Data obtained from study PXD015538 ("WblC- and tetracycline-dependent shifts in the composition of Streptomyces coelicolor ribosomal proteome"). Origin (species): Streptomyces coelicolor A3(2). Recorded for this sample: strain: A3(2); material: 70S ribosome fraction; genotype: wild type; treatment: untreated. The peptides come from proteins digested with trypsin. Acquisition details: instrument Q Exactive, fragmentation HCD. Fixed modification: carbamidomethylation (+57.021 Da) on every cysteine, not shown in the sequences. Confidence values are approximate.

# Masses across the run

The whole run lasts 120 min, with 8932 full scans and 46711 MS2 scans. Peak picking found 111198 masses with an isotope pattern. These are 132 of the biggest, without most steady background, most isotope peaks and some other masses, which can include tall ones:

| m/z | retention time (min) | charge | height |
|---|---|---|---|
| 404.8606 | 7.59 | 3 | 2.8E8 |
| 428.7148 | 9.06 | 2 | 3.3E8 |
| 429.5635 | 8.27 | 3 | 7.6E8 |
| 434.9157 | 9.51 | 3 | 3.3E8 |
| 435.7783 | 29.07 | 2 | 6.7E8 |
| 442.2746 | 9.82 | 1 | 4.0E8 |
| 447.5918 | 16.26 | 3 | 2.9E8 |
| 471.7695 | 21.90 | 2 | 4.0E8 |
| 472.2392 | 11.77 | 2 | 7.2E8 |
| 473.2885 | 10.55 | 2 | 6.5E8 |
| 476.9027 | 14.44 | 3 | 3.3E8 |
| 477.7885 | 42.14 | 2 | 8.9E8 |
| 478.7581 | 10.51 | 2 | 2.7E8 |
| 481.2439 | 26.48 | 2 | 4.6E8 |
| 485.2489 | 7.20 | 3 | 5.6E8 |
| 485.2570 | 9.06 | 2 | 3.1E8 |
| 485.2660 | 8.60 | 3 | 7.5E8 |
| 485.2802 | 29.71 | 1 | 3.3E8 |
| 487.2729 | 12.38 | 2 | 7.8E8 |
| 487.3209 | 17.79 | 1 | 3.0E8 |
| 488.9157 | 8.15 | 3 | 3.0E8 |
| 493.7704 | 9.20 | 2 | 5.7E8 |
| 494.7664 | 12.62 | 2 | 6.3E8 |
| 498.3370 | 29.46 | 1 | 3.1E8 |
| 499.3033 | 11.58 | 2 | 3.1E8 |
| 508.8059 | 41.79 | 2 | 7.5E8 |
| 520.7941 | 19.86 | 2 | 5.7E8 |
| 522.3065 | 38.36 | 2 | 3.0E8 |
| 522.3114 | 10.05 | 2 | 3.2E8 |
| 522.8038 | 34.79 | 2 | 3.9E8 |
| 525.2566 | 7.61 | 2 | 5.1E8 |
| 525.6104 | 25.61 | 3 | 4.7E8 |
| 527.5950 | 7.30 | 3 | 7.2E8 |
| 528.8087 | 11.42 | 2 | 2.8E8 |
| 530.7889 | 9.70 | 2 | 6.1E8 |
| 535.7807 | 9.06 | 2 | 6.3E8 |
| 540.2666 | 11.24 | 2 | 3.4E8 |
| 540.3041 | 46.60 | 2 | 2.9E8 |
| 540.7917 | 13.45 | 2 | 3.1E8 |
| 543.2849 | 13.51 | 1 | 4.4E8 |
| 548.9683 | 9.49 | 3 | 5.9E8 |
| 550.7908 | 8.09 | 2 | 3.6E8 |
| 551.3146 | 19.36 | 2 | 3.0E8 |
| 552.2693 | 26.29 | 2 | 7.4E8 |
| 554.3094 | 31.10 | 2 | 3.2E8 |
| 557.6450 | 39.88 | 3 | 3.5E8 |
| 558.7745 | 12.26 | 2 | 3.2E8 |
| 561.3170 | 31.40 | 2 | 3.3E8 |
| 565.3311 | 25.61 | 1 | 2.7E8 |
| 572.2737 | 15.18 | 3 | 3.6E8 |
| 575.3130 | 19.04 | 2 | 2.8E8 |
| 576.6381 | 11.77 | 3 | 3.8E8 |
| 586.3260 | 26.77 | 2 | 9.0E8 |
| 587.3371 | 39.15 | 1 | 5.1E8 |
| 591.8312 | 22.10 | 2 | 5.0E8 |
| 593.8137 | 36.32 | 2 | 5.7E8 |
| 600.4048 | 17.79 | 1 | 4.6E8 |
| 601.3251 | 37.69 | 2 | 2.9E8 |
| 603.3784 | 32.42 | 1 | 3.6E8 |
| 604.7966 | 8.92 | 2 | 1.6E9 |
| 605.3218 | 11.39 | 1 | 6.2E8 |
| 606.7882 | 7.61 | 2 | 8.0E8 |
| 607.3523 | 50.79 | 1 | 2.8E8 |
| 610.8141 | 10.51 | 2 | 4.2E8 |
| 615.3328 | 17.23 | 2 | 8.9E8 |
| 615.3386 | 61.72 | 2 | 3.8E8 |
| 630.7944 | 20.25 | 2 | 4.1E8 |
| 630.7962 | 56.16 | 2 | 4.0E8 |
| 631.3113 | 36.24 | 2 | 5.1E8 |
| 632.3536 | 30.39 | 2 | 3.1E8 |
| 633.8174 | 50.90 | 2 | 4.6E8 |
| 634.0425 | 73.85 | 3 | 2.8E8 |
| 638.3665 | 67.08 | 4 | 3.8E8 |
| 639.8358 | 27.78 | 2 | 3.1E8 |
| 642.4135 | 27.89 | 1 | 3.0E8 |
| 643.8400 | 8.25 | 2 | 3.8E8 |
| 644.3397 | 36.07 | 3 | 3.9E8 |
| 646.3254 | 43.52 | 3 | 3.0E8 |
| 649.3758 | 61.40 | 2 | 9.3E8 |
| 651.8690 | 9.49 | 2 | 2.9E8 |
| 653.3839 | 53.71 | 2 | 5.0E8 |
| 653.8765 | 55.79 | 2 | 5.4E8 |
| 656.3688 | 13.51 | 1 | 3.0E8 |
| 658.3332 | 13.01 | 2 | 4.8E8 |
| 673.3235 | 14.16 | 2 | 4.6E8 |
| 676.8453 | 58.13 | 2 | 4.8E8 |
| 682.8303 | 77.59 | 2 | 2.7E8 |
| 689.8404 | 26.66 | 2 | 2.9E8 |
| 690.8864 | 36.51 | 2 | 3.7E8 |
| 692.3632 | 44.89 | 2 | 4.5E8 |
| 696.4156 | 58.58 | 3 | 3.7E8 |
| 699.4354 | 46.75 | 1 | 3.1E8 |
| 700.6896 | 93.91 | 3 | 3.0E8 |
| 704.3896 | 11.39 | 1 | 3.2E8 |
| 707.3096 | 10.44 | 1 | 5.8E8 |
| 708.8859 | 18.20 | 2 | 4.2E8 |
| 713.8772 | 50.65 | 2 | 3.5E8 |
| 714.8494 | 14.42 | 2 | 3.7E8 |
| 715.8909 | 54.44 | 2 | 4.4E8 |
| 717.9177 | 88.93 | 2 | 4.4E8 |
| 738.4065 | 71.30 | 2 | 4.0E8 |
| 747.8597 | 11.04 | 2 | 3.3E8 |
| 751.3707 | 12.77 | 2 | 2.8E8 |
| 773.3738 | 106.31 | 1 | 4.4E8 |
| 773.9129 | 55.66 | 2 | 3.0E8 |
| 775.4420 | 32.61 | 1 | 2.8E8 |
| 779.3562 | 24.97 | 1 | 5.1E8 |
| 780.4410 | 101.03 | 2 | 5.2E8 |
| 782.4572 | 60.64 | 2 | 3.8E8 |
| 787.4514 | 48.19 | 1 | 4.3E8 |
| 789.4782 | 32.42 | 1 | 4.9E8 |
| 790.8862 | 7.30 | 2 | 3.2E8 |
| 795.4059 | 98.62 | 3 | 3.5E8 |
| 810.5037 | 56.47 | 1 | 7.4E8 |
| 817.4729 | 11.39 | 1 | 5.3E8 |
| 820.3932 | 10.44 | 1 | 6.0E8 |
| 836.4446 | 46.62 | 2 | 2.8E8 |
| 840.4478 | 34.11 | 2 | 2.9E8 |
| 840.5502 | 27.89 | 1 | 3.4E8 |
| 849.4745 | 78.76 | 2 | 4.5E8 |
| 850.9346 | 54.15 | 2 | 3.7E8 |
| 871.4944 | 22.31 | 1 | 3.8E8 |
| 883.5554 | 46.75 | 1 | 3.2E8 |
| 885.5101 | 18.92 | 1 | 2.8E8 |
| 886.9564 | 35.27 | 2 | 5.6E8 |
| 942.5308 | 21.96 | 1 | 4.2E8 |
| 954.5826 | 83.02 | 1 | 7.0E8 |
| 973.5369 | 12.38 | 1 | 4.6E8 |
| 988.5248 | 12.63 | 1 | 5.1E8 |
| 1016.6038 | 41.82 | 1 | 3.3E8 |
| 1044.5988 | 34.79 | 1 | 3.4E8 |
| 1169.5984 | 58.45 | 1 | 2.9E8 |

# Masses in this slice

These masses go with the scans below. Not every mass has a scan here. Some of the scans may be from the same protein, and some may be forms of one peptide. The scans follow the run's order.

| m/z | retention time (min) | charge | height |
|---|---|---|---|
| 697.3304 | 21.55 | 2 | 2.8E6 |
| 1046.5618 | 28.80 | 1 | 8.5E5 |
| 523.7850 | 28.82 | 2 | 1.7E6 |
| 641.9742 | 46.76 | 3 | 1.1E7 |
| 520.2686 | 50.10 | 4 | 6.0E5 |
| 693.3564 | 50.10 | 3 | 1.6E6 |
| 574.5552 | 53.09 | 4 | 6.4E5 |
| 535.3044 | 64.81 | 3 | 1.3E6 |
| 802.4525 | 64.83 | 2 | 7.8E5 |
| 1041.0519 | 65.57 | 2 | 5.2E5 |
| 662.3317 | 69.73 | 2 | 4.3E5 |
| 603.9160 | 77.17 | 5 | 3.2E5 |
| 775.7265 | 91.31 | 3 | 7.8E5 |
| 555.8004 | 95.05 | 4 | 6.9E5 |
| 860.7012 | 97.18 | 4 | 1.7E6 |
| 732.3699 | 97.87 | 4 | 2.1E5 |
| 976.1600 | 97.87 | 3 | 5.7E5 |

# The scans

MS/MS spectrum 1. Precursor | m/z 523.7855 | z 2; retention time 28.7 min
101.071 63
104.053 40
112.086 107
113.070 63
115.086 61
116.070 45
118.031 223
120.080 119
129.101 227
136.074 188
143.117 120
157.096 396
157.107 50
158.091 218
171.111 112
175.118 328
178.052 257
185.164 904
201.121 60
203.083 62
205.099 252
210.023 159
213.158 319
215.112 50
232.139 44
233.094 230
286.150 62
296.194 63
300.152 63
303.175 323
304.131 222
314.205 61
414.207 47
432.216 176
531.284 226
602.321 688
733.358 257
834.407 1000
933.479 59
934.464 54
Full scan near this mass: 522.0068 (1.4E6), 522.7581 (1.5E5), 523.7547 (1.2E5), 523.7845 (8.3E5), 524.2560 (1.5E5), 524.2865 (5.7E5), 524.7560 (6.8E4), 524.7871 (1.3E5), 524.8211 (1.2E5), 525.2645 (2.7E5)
Labelled peaks: 175.118 (y1 +R) | 232.139 (y2 +G) | 303.175 (y3 +A) | 432.216 (y4 +E) | 531.284 (y5 +V) | 602.321 (y6 +A) | 733.358 (y7 +M) | 834.407 (y8 +T) | 933.479 (y9 +V) | 213.158 (b2 +IV) | 314.205 (b3 +T) | 157.107 (y1-18) | 158.091 (y1-17) | 215.112 (y2-17) | 286.150 (y3-17) | 414.207 (y4-18) | 296.194 (b3-18) | 185.164 (a2) | 143.117 (AV-28 internal) | 171.111 (AV internal) | 201.121 (VT internal) | 203.083 (MA internal) | 205.099 (TM-28 internal) | 233.094 (TM internal) | 300.152 (AVE internal) | 304.131 (TMA internal) | 104.053 (immonium M) | 112.086 (immonium R-17)
Likeliest peptide: IVTMAVEAGR
Estimated confidence: 99%
Alternatives: nothing close
Protein: GTPase Der (der, Q9EWW8)

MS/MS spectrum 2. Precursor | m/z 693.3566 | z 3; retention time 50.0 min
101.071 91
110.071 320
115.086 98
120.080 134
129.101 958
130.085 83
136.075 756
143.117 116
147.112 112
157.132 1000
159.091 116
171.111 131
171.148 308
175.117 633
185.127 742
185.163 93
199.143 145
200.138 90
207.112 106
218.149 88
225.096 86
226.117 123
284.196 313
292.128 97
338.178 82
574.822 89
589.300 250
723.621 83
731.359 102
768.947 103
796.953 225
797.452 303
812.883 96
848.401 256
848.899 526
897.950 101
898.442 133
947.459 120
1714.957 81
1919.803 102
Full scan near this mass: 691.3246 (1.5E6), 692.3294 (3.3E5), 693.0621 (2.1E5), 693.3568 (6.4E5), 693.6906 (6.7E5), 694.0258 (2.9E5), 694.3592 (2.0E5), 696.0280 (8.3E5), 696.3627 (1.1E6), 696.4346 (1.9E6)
Labelled peaks: 175.117 (y1 +R) | 589.300 (y4 +EER) | 731.359 (y11(2+)) | 812.883 (y12(2+) +Y) | 848.401 (y13(2+) +A) | 897.950 (y14(2+) +V) | 947.459 (y15(2+) +V) | 185.127 (b2 +AI) | 284.196 (b3 +V) | 157.132 (a2) | 143.117 (VA-28 internal) | 171.111 (VA internal) | 171.148 (VV-28 internal) | 199.143 (VV internal) | 136.075 (immonium Y) | 159.091 (immonium W)
Likeliest peptide: AIVVAYNKWDTLDEERR
Estimated confidence: 90%
Alternatives: nothing close
Protein: GTPase Der (der, Q9EWW8)

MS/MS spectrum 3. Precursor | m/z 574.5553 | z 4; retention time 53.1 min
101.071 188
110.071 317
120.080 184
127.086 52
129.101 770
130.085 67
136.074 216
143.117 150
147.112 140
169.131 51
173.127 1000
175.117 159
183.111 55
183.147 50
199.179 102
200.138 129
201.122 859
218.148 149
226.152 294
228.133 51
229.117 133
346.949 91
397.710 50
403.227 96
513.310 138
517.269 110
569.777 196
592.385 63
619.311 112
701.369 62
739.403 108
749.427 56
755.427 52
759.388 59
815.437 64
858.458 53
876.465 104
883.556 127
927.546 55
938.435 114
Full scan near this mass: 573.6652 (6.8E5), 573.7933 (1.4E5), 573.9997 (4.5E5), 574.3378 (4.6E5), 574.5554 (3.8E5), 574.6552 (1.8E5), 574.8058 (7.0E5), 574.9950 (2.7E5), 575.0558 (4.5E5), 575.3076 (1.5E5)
Labelled peaks: 147.112 (y1 +K) | 218.148 (y2 +A) | 403.227 (y5 +GGA) | 517.269 (y6 +N) | 759.388 (y8 +EL) | 858.458 (y9 +V) | 201.122 (b2 +TV) | 129.101 (y1-18) | 130.085 (y1-17) | 200.138 (y2-18) | 183.111 (b2-18) | 173.127 (a2) | 228.133 (LN internal) | 229.117 (VE internal) | 110.071 (immonium H) | 120.080 (immonium F)
Likeliest peptide: TVTVGVRPEHFDVVELNGGAAK
Estimated confidence: 90%
Alternatives: nothing close
Protein: Diacetylchitobiose uptake system ATP-binding protein MsiK (msiK, Q9L0Q1)

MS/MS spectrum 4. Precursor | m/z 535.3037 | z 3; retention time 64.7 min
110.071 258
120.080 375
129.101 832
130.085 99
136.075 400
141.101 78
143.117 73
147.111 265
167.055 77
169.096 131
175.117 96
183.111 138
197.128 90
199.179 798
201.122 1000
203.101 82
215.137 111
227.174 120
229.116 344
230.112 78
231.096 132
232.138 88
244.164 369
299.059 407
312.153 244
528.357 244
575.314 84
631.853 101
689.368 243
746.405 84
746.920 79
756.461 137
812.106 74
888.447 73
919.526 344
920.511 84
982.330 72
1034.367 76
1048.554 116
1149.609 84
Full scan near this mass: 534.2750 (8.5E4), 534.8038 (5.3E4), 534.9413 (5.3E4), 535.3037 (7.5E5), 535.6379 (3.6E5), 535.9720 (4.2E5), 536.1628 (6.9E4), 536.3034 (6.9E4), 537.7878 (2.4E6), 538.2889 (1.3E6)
Labelled peaks: 147.111 (y1 +K) | 244.164 (y2 +P) | 528.357 (y4 +RK) | 756.461 (y6 +LD) | 919.526 (y7 +Y) | 1149.609 (y9 +TE) | 575.314 (y9(2+)) | 631.853 (y10(2+) +L) | 689.368 (y11(2+) +D) | 227.174 (b2 +IL) | 129.101 (y1-18) | 130.085 (y1-17) | 199.179 (a2) | 136.075 (immonium Y)
Likeliest peptide: ILDLTEYLDRKPK
Estimated confidence: 99%
Alternatives: nothing close
Protein: Diacetylchitobiose uptake system ATP-binding protein MsiK (msiK, Q9L0Q1)

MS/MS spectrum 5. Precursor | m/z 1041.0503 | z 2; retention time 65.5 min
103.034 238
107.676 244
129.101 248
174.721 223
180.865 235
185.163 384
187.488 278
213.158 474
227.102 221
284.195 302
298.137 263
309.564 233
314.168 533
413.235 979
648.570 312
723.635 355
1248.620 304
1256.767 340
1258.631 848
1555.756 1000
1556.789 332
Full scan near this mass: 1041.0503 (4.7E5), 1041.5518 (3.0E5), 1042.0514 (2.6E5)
Labelled peaks: 1258.631 (y13) | 1555.756 (y16 +PEA) | 213.158 (b2 +VL) | 413.235 (b4 +EA) | 185.163 (a2) | 227.102 (PE internal) | 314.168 (LEA internal)
Likeliest peptide: VLEALPEAPAQTFGTAVGGPR
Estimated confidence: 60%
Alternatives: anything else, 40%
Protein: GTPase Der (der, Q9EWW8), if the peptide is right

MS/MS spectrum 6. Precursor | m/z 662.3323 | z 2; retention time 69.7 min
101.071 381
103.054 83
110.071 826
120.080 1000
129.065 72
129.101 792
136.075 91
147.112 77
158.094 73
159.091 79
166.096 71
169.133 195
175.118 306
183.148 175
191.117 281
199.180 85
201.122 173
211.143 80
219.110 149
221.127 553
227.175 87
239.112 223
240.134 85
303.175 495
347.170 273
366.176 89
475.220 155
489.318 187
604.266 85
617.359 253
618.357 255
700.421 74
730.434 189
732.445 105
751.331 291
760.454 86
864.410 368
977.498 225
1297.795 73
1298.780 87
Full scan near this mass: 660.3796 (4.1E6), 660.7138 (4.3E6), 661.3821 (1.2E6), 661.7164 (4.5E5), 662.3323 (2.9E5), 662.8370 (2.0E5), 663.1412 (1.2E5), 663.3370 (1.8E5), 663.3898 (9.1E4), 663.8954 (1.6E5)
Labelled peaks: 175.118 (y1 +R) | 303.175 (y2 +Q) | 475.220 (y4 +GD) | 604.266 (y5 +E) | 751.331 (y6 +F) | 864.410 (y7 +L) | 977.498 (y8 +I) | 219.110 (b2 +AF) | 347.170 (b3 +Q) | 158.094 (y1-17) | 191.117 (a2) | 199.180 (IL-28 internal) | 227.175 (IL internal) | 101.071 (immonium Q) | 120.080 (immonium F)
Likeliest peptide: AFQILFEGDQR
Estimated confidence: 99%
Alternatives: nothing close
Protein: Transcription antitermination protein NusB (nusB, Q9KXR0)

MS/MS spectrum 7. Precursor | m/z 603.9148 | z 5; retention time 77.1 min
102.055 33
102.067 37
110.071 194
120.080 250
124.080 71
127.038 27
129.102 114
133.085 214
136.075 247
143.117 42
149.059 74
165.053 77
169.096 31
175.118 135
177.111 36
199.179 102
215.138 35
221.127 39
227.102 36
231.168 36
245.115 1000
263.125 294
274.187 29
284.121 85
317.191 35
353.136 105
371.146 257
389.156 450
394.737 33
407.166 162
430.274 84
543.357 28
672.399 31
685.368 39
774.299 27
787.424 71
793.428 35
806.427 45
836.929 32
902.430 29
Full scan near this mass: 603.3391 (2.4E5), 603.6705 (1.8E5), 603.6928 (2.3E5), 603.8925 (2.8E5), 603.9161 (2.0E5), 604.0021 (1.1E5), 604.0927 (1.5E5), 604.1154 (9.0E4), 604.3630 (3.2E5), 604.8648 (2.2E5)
Labelled peaks: 175.118 (y1 +R) | 317.191 (y3 +AA) | 430.274 (y4 +L) | 543.357 (y5 +L) | 672.399 (y6 +E) | 787.424 (y7 +D) | 685.368 (b13(2+)) | 806.427 (b15(2+) +LE) | 102.055 (immonium E) | 110.071 (immonium H) | 136.075 (immonium Y)
Likeliest peptide: DSAVHVVRPHGLTLEEVGYPADELLAAR via the M+1 peak
Estimated confidence: 90%
Alternatives: nothing close
Protein: tRNA pseudouridine synthase A (truA, O86776)

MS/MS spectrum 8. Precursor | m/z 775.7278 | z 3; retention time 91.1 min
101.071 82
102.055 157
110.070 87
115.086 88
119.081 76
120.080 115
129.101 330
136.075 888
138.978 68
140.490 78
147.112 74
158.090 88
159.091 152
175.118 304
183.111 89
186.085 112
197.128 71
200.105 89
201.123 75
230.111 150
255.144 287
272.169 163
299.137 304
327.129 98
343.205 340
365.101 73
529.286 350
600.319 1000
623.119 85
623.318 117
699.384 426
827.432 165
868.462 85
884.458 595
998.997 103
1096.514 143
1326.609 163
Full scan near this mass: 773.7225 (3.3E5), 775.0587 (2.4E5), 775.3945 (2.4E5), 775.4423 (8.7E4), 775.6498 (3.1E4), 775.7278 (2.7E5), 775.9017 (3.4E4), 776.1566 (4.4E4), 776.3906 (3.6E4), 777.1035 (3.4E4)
Labelled peaks: 175.118 (y1 +R) | 272.169 (y2 +P) | 343.205 (y3 +A) | 529.286 (y4 +W) | 600.319 (y5 +A) | 699.384 (y6 +V) | 827.432 (y7 +Q) | 884.458 (y8 +G) | 998.997 (y17(2+)) | 327.129 (b2 +YY) | 1096.514 (b8) | 1326.609 (b10 +TE) | 158.090 (y1-17) | 255.144 (y2-17) | 299.137 (a2) | 186.085 (GQ internal) | 101.071 (immonium Q) | 102.055 (immonium E) | 136.075 (immonium Y) | 159.091 (immonium W)
Likeliest peptide: YYLEREIETELGQVAWAPR via the M+2 peak
Estimated confidence: 99%
Alternatives: nothing close
Protein: GTPase Der (der, Q9EWW8)

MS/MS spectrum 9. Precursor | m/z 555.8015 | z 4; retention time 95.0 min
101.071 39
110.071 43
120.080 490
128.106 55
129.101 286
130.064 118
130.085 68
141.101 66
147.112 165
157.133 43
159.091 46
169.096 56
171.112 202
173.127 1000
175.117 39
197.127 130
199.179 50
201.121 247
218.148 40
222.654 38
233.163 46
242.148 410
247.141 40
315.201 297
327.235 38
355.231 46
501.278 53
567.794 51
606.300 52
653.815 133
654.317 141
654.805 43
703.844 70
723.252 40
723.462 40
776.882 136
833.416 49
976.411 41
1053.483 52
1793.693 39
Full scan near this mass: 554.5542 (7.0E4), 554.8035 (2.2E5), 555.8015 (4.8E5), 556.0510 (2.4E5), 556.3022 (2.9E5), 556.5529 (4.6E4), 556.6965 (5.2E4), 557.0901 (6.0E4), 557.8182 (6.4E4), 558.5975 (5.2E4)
Labelled peaks: 147.112 (y1 +K) | 218.148 (y2 +A) | 315.201 (y3 +P) | 501.278 (y4 +W) | 567.794 (y10(2+)) | 653.815 (y12(2+) +GD) | 776.882 (y14(2+) +FV) | 833.416 (y15(2+) +L) | 201.121 (b2 +SL) | 129.101 (y1-18) | 130.085 (y1-17) | 173.127 (a2) | 141.101 (PA-28 internal) | 169.096 (PA internal) | 171.112 (IG internal) | 242.148 (IGA internal) | 247.141 (FV internal) | 355.231 (LIGA internal) | 110.071 (immonium H) | 120.080 (immonium F) | 159.091 (immonium W) | 654.317 (y12(2+) 13C)
Likeliest peptide: SLIGALLFVGDGHRGPEWPAK
Estimated confidence: 90%
Alternatives: nothing close
Protein: tRNA pseudouridine synthase A (truA, O86776)

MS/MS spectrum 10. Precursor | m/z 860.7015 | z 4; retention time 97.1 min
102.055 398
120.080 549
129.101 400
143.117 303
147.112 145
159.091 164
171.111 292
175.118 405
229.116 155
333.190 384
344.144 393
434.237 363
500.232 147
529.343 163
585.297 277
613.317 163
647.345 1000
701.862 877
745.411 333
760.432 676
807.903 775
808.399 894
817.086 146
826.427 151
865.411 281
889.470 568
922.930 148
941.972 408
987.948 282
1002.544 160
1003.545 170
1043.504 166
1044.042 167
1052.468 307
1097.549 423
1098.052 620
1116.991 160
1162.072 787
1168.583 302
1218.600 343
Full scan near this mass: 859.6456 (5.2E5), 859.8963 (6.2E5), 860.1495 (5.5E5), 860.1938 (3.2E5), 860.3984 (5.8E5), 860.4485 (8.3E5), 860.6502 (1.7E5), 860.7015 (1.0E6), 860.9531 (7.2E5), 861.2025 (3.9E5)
Labelled peaks: 147.112 (y1 +K) | 333.190 (y2 +W) | 434.237 (y3 +T) | 647.345 (y6 +GGV) | 760.432 (y7 +L) | 889.470 (y8 +E) | 1002.544 (y9 +I) | 171.111 (b2 +VA) | 826.427 (b8) | 1168.583 (b11 +VNE) | 941.972 (b18(2+)) | 1097.549 (b21(2+) +PVD) | 1162.072 (b22(2+) +E) | 1218.600 (b23(2+) +L) | 129.101 (y1-18) | 143.117 (a2) | 344.144 (VDE internal) | 102.055 (immonium E) | 159.091 (immonium W) | 1003.545 (y9 13C) | 1098.052 (b21(2+) 13C)
Likeliest peptide: VAGEDRVVVNELAGTTRDPVDELIELGGVTWK via the M+2 peak
Estimated confidence: 90%
Alternatives: nothing close
Protein: GTPase Der (der, Q9EWW8)

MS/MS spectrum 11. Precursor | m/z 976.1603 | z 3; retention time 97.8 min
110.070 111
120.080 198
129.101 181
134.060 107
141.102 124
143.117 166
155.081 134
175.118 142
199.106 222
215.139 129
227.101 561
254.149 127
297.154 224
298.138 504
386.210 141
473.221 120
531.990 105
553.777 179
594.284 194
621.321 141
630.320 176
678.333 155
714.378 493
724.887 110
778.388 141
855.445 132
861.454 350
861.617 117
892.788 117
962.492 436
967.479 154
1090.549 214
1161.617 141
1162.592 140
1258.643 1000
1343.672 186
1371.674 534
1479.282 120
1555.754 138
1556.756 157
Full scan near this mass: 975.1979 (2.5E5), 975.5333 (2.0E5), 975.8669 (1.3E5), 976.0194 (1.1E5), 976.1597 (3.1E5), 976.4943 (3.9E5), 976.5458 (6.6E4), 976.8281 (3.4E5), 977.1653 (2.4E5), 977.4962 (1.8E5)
Labelled peaks: 175.118 (y1 +R) | 386.210 (y4 +GGP) | 714.378 (y8) | 861.454 (y9 +F) | 962.492 (y10 +T) | 1090.549 (y11 +Q) | 1258.643 (y13 +PA) | 1555.754 (y16 +PEA) | 778.388 (y16(2+)) | 473.221 (b9(2+)) | 594.284 (b11(2+) +LE) | 1371.674 (b13 +AL) | 621.321 (y13-17(2+)) | 155.081 (GP internal) | 199.106 (PE-28 internal) | 227.101 (PE internal) | 297.154 (PAQ internal) | 298.138 (PEA internal) | 120.080 (immonium F) | 1556.756 (y16 13C)
Likeliest peptide: GTGDMLDRVLEALPEAPAQTFGTAVGGPR
Estimated confidence: 90%
Alternatives: nothing close
Protein: GTPase Der (der, Q9EWW8)

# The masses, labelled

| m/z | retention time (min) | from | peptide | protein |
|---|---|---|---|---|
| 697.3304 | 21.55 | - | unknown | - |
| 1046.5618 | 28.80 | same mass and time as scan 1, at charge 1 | IVTMAVEAGR | der |
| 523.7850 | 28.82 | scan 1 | IVTMAVEAGR | der |
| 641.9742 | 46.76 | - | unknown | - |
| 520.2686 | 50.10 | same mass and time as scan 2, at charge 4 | AIVVAYNKWDTLDEERR | der |
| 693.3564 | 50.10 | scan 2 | AIVVAYNKWDTLDEERR | der |
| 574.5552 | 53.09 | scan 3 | TVTVGVRPEHFDVVELNGGAAK | msiK |
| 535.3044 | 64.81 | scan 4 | ILDLTEYLDRKPK | msiK |
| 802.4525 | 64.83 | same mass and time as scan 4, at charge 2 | ILDLTEYLDRKPK | msiK |
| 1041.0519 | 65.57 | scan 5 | VLEALPEAPAQTFGTAVGGPR (uncertain) | der, if the peptide is right |
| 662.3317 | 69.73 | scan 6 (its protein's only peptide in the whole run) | AFQILFEGDQR | nusB (rests on one peptide) |
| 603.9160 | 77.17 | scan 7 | DSAVHVVRPHGLTLEEVGYPADELLAAR via the M+1 peak | truA |
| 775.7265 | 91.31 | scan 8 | YYLEREIETELGQVAWAPR via the M+2 peak | der |
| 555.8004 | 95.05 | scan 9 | SLIGALLFVGDGHRGPEWPAK | truA |
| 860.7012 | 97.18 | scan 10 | VAGEDRVVVNELAGTTRDPVDELIELGGVTWK via the M+2 peak | der |
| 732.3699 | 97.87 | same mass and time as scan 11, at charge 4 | GTGDMLDRVLEALPEAPAQTFGTAVGGPR | der |
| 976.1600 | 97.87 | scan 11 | GTGDMLDRVLEALPEAPAQTFGTAVGGPR | der |

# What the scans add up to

- Scans 1, 2, 8, 10 and 11: 5 peptides of GTPase Der (der, Q9EWW8). These scans cover residues 174-202, 221-252 and 304-349 of its 465 residues. Scan 5 may belong here too.
- Scans 3 and 4: 2 peptides of Diacetylchitobiose uptake system ATP-binding protein MsiK (msiK, Q9L0Q1). These scans cover residues 122-134 and 277-298 of its 378 residues.
- Scans 7 and 9: 2 peptides of tRNA pseudouridine synthase A (truA, O86776). These scans cover residues 213-233 and 241-268 of its 284 residues.